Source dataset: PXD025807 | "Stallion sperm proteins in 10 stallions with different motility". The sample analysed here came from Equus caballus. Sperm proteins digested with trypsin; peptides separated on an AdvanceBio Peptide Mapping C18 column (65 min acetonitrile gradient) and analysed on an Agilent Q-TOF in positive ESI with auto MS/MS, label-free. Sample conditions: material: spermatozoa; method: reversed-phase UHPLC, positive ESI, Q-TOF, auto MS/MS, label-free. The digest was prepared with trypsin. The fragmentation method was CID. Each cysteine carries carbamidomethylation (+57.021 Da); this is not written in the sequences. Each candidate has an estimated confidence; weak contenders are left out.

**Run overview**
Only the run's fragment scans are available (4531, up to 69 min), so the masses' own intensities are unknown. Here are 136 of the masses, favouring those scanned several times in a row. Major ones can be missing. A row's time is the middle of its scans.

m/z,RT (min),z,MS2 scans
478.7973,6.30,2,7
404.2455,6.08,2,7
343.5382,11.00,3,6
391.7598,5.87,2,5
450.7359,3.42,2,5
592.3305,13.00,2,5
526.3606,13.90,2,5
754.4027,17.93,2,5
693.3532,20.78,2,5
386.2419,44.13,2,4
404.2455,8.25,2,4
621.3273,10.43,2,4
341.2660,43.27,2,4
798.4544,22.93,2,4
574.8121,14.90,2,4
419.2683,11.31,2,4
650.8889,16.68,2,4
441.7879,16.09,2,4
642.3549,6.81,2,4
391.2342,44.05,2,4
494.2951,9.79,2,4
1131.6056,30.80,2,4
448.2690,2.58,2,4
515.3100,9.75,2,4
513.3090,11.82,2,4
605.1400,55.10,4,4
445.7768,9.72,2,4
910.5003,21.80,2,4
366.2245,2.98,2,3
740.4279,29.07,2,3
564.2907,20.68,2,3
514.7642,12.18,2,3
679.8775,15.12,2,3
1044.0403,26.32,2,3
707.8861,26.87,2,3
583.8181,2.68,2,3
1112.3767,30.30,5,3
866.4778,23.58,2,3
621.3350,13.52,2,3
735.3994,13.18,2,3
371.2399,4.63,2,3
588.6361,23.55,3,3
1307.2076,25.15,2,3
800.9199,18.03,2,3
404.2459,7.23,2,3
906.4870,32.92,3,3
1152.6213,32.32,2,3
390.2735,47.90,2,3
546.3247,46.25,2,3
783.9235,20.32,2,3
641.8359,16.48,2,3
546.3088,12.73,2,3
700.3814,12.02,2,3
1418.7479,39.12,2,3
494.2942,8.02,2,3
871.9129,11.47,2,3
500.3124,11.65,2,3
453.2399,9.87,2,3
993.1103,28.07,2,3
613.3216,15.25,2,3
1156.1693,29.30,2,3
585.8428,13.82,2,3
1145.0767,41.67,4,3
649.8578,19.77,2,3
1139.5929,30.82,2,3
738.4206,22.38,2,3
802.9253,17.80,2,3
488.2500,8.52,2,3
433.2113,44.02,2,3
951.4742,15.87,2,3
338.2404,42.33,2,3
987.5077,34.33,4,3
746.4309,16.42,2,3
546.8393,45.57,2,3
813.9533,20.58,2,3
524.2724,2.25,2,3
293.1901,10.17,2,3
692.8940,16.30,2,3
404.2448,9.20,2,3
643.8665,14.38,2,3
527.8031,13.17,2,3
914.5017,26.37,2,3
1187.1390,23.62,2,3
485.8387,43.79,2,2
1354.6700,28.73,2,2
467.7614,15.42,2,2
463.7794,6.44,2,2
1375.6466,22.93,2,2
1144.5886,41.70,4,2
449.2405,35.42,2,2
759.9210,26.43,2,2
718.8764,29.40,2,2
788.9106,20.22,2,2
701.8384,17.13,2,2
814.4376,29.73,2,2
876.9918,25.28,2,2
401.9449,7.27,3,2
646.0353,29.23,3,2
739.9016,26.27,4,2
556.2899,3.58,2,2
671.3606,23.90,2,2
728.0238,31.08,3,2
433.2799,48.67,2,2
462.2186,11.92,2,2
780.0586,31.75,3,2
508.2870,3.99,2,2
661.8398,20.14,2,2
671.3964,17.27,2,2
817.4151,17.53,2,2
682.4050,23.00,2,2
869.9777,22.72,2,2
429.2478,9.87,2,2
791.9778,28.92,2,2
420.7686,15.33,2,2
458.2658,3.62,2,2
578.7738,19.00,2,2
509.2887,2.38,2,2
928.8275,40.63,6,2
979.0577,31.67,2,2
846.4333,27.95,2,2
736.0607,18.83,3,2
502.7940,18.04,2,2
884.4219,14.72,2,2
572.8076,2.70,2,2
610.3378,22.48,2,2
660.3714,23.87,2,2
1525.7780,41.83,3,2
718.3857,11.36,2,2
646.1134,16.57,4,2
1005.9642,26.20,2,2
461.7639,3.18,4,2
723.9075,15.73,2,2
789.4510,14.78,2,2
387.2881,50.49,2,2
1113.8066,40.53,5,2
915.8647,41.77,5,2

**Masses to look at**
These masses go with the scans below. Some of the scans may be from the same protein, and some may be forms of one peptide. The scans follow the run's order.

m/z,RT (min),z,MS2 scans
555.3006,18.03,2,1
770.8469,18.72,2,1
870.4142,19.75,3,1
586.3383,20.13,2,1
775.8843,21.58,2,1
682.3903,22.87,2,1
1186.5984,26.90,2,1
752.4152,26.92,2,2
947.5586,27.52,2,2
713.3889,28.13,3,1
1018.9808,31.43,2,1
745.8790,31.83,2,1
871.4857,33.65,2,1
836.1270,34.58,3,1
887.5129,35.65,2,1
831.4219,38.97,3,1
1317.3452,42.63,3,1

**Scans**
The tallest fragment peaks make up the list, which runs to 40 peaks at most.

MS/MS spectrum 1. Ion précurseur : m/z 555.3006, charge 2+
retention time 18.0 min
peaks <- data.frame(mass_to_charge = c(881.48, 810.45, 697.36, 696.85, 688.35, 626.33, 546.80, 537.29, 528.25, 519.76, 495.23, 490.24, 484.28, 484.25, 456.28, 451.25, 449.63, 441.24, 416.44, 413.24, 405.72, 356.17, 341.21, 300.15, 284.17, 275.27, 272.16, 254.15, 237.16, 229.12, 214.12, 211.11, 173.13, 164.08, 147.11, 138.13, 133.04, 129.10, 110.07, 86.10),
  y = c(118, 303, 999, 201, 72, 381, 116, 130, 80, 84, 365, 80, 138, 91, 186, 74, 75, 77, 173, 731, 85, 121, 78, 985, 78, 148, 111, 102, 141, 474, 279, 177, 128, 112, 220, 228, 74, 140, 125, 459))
Top hit: [Formyl]-SLALAAAAEHK
Probability: 0.90
Protein: Sperm equatorial segment protein 1 (SPESP1, A0A3Q2HFA8)
Interpreted peaks: 86.10 -> imm L/I | 110.07 -> imm H | 129.10 -> y1-18 | 147.11 -> y1 | 211.11 -> b2-18 | 214.12 -> int AAA | 229.12 -> b2 | 272.16 -> a3 | 284.17 -> y2 | 300.15 -> b3 | 405.72 -> y8(2+) | 413.24 -> b4 | 441.24 -> y9(2+) | 456.28 -> a5 | 484.25 -> y4 | 484.28 -> b5 | 537.29 -> b6-18 | 626.33 -> y6 | 697.36 -> y7 | 810.45 -> y8 | 881.48 -> y9

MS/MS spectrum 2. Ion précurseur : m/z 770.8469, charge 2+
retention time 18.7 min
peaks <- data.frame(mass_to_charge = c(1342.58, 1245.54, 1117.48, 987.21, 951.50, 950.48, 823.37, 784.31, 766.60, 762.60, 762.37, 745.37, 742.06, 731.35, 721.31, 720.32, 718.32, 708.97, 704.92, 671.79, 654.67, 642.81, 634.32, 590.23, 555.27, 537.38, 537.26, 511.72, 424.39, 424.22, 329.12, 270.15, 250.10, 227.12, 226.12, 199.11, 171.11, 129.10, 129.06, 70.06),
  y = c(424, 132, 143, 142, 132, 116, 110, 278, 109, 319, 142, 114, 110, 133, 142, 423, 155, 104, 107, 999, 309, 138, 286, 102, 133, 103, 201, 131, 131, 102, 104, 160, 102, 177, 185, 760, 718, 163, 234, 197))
Top hit: TPPQMYPMDTMTK
Probability: 0.99
Protein: IQ domain-containing protein N (A0A9L0S995)
Interpreted peaks: 70.06 -> imm P | 129.10 -> y1-18 | 171.11 -> a2 | 199.11 -> b2 | 424.22 -> b4 | 537.26 -> b5-18 | 555.27 -> b5 | 671.79 -> y11(2+) | 718.32 -> b6 | 720.32 -> y12(2+) | 823.37 -> y7 | 1117.48 -> y9 | 1245.54 -> y10 | 1342.58 -> y11

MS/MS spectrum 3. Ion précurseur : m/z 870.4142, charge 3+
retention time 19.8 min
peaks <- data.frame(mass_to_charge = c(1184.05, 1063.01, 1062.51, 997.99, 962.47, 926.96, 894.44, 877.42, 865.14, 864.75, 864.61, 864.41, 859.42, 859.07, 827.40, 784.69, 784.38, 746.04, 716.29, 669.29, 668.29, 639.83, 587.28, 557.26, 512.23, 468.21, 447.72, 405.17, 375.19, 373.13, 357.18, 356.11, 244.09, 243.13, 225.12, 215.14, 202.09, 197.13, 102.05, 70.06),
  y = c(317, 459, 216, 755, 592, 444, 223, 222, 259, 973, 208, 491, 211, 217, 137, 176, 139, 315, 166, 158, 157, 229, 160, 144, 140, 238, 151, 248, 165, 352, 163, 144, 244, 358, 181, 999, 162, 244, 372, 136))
Top hit: EIDQEAAVEMSQLRDPQHDLER
Probability: 0.90
Protein: Cytochrome b-c1 complex subunit Rieske, mitochondrial (UQCRFS1, F6QGE9)
Interpreted peaks: 70.06 -> imm P | 102.05 -> a1 | 215.14 -> a2 | 225.12 -> b2-18 | 243.13 -> b2 | 244.09 -> int DQ | 357.18 -> int IDQ | 373.13 -> int DQE | 447.72 -> y7(2+) | 468.21 -> b4-18 | 639.83 -> y10(2+) | 668.29 -> b6-18 | 827.40 -> y21(3+) | 864.41 -> precursor-18(3+) | 864.75 -> precursor-17(3+) | 877.42 -> y14(2+) | 894.44 -> y7 | 926.96 -> y15(2+) | 962.47 -> y16(2+) | 997.99 -> y17(2+) | 1062.51 -> y18(2+) | 1184.05 -> y20(2+)

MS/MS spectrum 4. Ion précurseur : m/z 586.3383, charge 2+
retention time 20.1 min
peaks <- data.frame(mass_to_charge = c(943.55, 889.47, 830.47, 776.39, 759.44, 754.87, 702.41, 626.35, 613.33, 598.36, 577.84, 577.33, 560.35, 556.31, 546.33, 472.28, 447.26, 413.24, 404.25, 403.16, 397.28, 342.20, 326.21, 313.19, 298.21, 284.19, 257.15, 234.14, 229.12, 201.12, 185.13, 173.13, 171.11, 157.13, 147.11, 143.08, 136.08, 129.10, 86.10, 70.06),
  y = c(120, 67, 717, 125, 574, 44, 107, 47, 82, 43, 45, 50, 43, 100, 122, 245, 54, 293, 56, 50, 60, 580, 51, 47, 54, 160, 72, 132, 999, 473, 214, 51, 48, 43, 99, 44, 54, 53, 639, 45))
Top hit: DLLAGGVAAAVSK
Probability: 0.99
Protein: ADP/ATP translocase (SLC25A31, F7DPW3)
Interpreted peaks: 86.10 -> imm L/I | 129.10 -> y1-18 | 143.08 -> int AA | 147.11 -> y1 | 157.13 -> int LA-28 | 185.13 -> int LA | 201.12 -> a2 | 229.12 -> b2 | 234.14 -> y2 | 298.21 -> int LLA | 313.19 -> int VAAA | 342.20 -> b3 | 404.25 -> y4 | 413.24 -> b4 | 472.28 -> y11(2+) | 546.33 -> y6 | 577.33 -> precursor-18(2+) | 598.36 -> a7 | 626.35 -> b7 | 702.41 -> y8 | 759.44 -> y9 | 830.47 -> y10 | 943.55 -> y11

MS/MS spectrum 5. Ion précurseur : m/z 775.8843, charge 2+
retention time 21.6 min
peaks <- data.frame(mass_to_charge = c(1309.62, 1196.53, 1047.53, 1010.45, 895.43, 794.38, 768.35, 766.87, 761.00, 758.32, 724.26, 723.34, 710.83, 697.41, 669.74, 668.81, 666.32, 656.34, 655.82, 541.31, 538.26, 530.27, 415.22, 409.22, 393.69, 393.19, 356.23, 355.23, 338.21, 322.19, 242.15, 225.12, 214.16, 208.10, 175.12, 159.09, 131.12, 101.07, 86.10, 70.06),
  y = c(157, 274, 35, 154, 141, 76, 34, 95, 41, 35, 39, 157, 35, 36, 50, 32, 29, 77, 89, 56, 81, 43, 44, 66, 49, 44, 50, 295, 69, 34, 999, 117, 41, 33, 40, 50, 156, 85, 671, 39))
Top hit: LQIWDTAGQESFR
Probability: 0.99
Protein: RAB2A, member RAS oncogene family (RAB2A, A0A9L0T9H4)
Interpreted peaks: 86.10 -> imm L/I | 101.07 -> imm Q | 159.09 -> imm W | 175.12 -> y1 | 214.16 -> a2 | 225.12 -> b2-17 | 242.15 -> b2 | 322.19 -> y2 | 338.21 -> b3-17 | 355.23 -> b3 | 409.22 -> y3 | 538.26 -> y4 | 541.31 -> b4 | 656.34 -> b5 | 666.32 -> y5 | 710.83 -> y12-17(2+) | 723.34 -> y6 | 766.87 -> precursor-18(2+) | 794.38 -> y7 | 895.43 -> y8 | 1010.45 -> y9 | 1196.53 -> y10 | 1309.62 -> y11

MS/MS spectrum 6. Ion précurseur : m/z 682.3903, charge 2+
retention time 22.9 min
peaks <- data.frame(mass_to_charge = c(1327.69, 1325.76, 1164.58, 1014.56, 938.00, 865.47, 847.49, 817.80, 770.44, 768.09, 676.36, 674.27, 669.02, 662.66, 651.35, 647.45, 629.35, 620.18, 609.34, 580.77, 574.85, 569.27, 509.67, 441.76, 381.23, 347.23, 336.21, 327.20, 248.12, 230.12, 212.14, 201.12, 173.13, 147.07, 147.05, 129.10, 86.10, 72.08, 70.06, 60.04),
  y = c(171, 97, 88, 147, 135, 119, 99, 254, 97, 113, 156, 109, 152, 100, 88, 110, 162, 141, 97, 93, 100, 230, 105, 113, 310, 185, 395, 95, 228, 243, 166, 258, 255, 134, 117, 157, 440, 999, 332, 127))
Top hit: SLLNAITHPEIR
Probability: 0.60
Protein: Dephospho-CoA kinase domain-containing protein (DCAKD, F7BK10), if the peptide is right
Interpreted peaks: 70.06 -> imm P | 86.10 -> imm L/I | 173.13 -> a2 | 201.12 -> b2 | 651.35 -> y5 | 847.49 -> y7-18 | 865.47 -> y7

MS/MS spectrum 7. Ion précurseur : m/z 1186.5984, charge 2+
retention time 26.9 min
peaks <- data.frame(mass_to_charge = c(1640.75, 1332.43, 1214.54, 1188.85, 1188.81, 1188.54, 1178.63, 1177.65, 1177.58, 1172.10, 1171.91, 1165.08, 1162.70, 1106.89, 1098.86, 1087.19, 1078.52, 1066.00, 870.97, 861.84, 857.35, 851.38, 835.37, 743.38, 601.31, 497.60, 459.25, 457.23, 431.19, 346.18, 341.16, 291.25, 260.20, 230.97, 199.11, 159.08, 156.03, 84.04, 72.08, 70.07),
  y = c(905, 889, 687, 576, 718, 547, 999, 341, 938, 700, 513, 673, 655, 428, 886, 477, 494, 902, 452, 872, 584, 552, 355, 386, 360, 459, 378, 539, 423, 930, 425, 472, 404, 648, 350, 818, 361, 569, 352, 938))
Top hit: no reliable match

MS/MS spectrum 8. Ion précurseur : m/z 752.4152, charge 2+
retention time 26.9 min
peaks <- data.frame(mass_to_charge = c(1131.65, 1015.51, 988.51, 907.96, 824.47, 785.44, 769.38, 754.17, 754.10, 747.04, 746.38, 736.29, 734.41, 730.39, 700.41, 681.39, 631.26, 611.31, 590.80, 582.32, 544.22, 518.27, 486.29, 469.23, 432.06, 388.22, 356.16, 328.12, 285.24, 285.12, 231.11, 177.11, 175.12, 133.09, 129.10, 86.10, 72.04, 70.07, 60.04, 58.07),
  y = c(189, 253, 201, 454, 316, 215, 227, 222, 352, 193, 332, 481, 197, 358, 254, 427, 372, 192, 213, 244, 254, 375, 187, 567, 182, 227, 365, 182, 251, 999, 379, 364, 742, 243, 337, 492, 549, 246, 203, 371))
Top hit: [Formyl]-GAAGALLVYDITRR
Probability: 0.40
Protein: RAB2A, member RAS oncogene family (RAB2A, A0A9L0T9H4), if the peptide is right
Interpreted peaks: 86.10 -> imm L/I | 175.12 -> y1 | 285.12 -> b4 | 356.16 -> b5 | 469.23 -> b6 | 582.32 -> b7 | 681.39 -> b8 | 1131.65 -> y9-17

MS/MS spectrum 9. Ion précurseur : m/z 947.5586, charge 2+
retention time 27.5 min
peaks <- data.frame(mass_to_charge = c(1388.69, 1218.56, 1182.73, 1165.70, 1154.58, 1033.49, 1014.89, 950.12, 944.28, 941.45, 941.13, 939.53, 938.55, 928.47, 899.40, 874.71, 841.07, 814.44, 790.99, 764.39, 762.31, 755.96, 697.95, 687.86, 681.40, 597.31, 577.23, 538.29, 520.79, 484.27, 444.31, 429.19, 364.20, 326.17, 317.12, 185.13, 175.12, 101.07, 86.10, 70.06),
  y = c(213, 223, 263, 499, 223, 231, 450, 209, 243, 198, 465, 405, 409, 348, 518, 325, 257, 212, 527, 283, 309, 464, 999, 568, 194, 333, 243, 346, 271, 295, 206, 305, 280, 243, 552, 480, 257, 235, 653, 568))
Top hit: ALEADLVLLTVSGPALRR
Probability: 0.90
Protein: L-amino-acid oxidase (IL4I1, A0A5F5PJ15)
Interpreted peaks: 70.06 -> imm P | 86.10 -> imm L/I | 175.12 -> y1 | 185.13 -> b2 | 429.19 -> int LEAD | 444.31 -> y3 | 697.95 -> y13(2+) | 790.99 -> y15(2+) | 938.55 -> b9 | 939.53 -> y9-17 | 1165.70 -> y11-17 | 1182.73 -> y11

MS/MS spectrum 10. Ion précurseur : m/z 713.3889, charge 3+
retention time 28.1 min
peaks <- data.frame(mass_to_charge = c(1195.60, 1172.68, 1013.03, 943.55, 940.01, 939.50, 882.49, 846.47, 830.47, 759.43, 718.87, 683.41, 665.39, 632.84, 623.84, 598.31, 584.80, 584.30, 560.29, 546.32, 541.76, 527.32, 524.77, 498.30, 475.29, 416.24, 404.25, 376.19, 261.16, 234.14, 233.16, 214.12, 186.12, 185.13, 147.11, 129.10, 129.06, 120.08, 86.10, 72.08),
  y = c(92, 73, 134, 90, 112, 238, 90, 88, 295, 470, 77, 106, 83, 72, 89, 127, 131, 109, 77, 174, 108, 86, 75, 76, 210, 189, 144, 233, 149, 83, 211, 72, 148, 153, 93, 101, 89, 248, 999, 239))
Compared with scan 4, this peptide measures about 966.48 Da heavier. Recurring here: scan 4's y1, y2, y4, y6, y9, y10 and y11. Moved by the same mass: that scan's b2 to 1195.60 (b11 here).
Top hit: LFDATSFGKDLLAGGVAAAVSK
Probability: 0.99
Protein: ADP/ATP translocase (SLC25A31, F7DPW3)
Interpreted peaks: 72.08 -> imm V | 86.10 -> imm L/I | 120.08 -> imm F | 129.06 -> int AG | 129.10 -> y1-18 | 147.11 -> y1 | 185.13 -> int LA | 186.12 -> int GK | 214.12 -> int GGV | 233.16 -> a2 | 234.14 -> y2 | 261.16 -> b2 | 376.19 -> b3 | 404.25 -> y4 | 475.29 -> y5 | 541.76 -> b10(2+) | 546.32 -> y6 | 598.31 -> b11(2+) | 718.87 -> b14(2+) | 759.43 -> y9 | 830.47 -> y10 | 846.47 -> y18(2+) | 939.50 -> y20(2+) | 943.55 -> y11 | 1013.03 -> y21(2+) | 1195.60 -> b11

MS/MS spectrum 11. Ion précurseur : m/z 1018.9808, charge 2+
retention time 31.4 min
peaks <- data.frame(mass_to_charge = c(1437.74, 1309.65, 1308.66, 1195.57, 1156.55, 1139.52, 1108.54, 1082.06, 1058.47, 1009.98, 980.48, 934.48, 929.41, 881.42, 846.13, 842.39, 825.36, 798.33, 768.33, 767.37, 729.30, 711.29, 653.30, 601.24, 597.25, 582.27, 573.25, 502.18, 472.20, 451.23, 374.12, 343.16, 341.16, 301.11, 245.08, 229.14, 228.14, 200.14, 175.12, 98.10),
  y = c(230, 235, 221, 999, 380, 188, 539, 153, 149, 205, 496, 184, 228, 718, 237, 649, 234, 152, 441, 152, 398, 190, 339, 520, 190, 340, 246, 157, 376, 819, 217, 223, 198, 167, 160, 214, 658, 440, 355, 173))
Top hit: NLDEEQLSQVLDAMFER
Probability: 0.99
Protein: cAMP-dependent protein kinase type II-alpha regulatory subunit (PRKAR2A, A0A3Q2GUY5)
Interpreted peaks: 175.12 -> y1 | 200.14 -> a2 | 228.14 -> b2 | 245.08 -> int DE | 343.16 -> b3 | 374.12 -> int DEE | 451.23 -> y3 | 472.20 -> b4 | 502.18 -> int DEEQ | 573.25 -> a5 | 582.27 -> y4 | 601.24 -> b5 | 653.30 -> y5 | 711.29 -> b6-18 | 729.30 -> b6 | 768.33 -> y6 | 825.36 -> b7-17 | 842.39 -> b7 | 881.42 -> y7 | 929.41 -> b8 | 980.48 -> y8 | 1009.98 -> precursor-18(2+) | 1108.54 -> y9 | 1139.52 -> b10-17 | 1156.55 -> b10 | 1195.57 -> y10 | 1308.66 -> y11

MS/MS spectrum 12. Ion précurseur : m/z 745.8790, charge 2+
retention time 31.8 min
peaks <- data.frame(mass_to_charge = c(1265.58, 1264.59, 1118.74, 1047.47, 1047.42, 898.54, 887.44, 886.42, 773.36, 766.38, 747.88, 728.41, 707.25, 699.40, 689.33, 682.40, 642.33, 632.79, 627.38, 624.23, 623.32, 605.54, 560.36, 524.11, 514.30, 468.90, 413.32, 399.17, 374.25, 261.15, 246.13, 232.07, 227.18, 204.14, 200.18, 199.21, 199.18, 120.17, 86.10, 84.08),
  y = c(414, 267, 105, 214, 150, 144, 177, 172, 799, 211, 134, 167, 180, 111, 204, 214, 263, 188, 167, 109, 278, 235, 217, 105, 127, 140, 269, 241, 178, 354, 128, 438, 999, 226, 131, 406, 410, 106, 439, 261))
Top hit: LIFACIMGYFAGK
Probability: 0.99
Protein: OCIA domain-containing protein 1 (OCIAD1, A0A3Q2HHW4)
Interpreted peaks: 84.08 -> imm K-17 | 86.10 -> imm L/I | 199.18 -> a2 | 204.14 -> y2 | 227.18 -> b2 | 374.25 -> b3 | 632.79 -> y11(2+) | 642.33 -> y6 | 689.33 -> y12(2+) | 773.36 -> y7 | 1264.59 -> y11

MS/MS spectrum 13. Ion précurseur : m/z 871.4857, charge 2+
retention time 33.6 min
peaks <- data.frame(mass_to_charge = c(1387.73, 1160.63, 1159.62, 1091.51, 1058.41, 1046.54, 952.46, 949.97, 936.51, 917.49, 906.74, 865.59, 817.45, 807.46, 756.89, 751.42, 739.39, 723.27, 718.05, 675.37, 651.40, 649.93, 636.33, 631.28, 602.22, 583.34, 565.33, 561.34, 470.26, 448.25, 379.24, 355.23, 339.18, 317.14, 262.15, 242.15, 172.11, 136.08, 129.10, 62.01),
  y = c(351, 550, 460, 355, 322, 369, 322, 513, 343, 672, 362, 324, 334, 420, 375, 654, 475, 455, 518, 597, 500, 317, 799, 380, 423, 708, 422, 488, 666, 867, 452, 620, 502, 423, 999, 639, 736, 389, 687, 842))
Top hit: LGALDILEEINLSVSR
Probability: 0.99
Protein: Armadillo repeat containing 3 (ARMC3, A0A9L0S4T7)
Interpreted peaks: 242.15 -> b3 | 262.15 -> y2 | 355.23 -> b4 | 448.25 -> y4 | 470.26 -> b5 | 561.34 -> y5 | 565.33 -> b6-18 | 583.34 -> b6 | 675.37 -> y6 | 807.46 -> b8-18 | 936.51 -> b9-18 | 1046.54 -> y9 | 1159.62 -> y10 | 1387.73 -> y12

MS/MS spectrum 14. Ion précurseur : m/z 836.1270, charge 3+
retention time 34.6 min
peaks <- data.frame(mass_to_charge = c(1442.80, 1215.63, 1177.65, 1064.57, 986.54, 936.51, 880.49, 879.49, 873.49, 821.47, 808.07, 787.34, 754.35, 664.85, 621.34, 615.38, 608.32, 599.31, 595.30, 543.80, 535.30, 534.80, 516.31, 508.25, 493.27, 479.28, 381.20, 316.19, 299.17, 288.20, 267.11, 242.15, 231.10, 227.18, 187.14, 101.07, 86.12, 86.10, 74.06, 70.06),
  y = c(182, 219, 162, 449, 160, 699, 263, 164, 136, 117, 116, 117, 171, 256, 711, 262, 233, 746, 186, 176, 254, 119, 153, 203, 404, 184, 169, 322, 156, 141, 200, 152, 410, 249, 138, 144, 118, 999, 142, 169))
Top hit: [Carbamyl]-SHIQIPPGLTELLQGYTVEVLR
Probability: 0.35
Protein: cAMP-dependent protein kinase type II-alpha regulatory subunit (PRKAR2A, A0A3Q2GUY5), if the peptide is right
Interpreted peaks: 70.06 -> imm P | 74.06 -> imm T | 86.10 -> imm L/I | 288.20 -> y2 | 381.20 -> b3 | 516.31 -> y4 | 535.30 -> b10-18(2+) | 615.38 -> y5 | 879.49 -> y7 | 936.51 -> y8 | 986.54 -> b9 | 1064.57 -> y9 | 1177.65 -> y10 | 1442.80 -> b13

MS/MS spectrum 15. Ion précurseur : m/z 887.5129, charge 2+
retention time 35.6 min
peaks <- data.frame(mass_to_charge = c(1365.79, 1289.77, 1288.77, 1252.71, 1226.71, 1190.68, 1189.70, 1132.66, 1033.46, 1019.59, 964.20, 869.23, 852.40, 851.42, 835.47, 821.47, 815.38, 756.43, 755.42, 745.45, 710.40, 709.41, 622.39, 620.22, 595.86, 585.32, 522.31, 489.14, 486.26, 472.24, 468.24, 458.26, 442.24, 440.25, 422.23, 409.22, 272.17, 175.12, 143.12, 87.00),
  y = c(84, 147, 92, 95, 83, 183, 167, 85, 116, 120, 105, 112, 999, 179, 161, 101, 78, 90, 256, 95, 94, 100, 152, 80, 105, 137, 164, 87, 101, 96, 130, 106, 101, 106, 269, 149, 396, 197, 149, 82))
Top hit: GLDTVVGLLADVVLHPR
Probability: 0.99
Protein: Mitochondrial-processing peptidase subunit alpha (PMPCA, A0A9L0SL90)
Interpreted peaks: 143.12 -> a2 | 175.12 -> y1 | 272.17 -> y2 | 409.22 -> y3 | 458.26 -> a5 | 468.24 -> b5-18 | 486.26 -> b5 | 522.31 -> y4 | 585.32 -> b6 | 755.42 -> b8 | 835.47 -> y7 | 1019.59 -> y9 | 1132.66 -> y10 | 1189.70 -> y11 | 1252.71 -> b13 | 1288.77 -> y12 | 1365.79 -> b14

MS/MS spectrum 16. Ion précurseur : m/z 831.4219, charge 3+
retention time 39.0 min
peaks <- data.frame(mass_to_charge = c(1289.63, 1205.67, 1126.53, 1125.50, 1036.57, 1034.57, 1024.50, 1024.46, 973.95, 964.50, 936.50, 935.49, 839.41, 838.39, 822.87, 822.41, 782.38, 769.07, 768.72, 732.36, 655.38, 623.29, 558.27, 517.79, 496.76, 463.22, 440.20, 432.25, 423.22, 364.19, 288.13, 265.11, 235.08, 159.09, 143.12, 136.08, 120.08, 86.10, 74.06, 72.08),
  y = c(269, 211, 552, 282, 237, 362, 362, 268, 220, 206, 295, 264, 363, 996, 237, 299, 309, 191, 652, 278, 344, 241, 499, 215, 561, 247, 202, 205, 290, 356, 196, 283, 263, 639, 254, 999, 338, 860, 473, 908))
Top hit: VAPPFVAFYLVYTWGTQEFEK
Probability: 0.90
Protein: Cytochrome b-c1 complex subunit 8 (UQCRQ, A0A3Q2HF92)
Interpreted peaks: 72.08 -> imm V | 74.06 -> y1(2+) | 86.10 -> imm L/I | 120.08 -> imm F | 136.08 -> imm Y | 143.12 -> a2 | 159.09 -> imm W | 364.19 -> int VYT | 423.22 -> y3 | 838.39 -> y7 | 1024.46 -> y8 | 1125.50 -> y9

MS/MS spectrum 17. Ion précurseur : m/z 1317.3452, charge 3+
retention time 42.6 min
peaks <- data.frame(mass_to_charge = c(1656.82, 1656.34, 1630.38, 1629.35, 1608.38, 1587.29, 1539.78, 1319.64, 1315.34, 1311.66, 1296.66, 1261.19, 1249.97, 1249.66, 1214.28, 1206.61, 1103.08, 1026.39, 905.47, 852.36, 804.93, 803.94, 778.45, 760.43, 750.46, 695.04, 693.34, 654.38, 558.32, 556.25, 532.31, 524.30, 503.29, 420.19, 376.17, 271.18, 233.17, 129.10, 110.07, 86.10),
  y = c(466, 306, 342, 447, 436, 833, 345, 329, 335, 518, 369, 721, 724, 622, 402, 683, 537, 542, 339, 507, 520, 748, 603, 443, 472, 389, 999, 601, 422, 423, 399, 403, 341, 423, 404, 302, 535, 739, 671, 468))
Top hit: VLVETVHPSMLTDALLLLSCLSQLAHDDGKPMFIW
Probability: 0.60
Protein: Spermatogenesis and centriole associated 1 (SPATC1, A0A9L0TIY4), if the peptide is right
Interpreted peaks: 86.10 -> imm L/I | 110.07 -> imm H | 524.30 -> b5-18 | 693.34 -> y5 | 750.46 -> a7 | 760.43 -> b7-18 | 778.45 -> b7 | 803.94 -> b15(2+) | 1261.19 -> b23(2+) | 1311.66 -> precursor-17(3+) | 1539.78 -> y13-18 | 1629.35 -> b30(2+)

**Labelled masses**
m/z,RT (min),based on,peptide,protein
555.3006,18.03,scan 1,[Formyl]-SLALAAAAEHK,SPESP1
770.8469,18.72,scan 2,TPPQMYPMDTMTK,IQ domain-containing protein N (A0A9L0S995)
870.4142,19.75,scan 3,EIDQEAAVEMSQLRDPQHDLER,UQCRFS1
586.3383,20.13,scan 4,DLLAGGVAAAVSK,SLC25A31
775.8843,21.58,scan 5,LQIWDTAGQESFR,RAB2A
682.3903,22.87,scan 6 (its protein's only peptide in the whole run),SLLNAITHPEIR (uncertain),"DCAKD, if the peptide is right (rests on one peptide)"
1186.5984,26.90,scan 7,unassigned,-
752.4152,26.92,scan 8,[Formyl]-GAAGALLVYDITRR (only a guess),"RAB2A, if the peptide is right"
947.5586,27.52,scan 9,ALEADLVLLTVSGPALRR,IL4I1
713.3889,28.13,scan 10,LFDATSFGKDLLAGGVAAAVSK,SLC25A31
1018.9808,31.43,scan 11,NLDEEQLSQVLDAMFER,PRKAR2A
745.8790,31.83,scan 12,LIFACIMGYFAGK,OCIAD1
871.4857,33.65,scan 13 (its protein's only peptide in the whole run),LGALDILEEINLSVSR,ARMC3 (rests on one peptide)
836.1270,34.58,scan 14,[Carbamyl]-SHIQIPPGLTELLQGYTVEVLR (only a guess),"PRKAR2A, if the peptide is right"
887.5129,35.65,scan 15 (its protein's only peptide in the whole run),GLDTVVGLLADVVLHPR,PMPCA (rests on one peptide)
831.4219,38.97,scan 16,VAPPFVAFYLVYTWGTQEFEK,UQCRQ
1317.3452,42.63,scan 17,VLVETVHPSMLTDALLLLSCLSQLAHDDGKPMFIW (uncertain),"SPATC1, if the peptide is right"

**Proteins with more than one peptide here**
- Scans 4 and 10: 2 peptides of ADP/ATP translocase (SLC25A31, F7DPW3). These scans cover residues 18-39 of its 323 residues.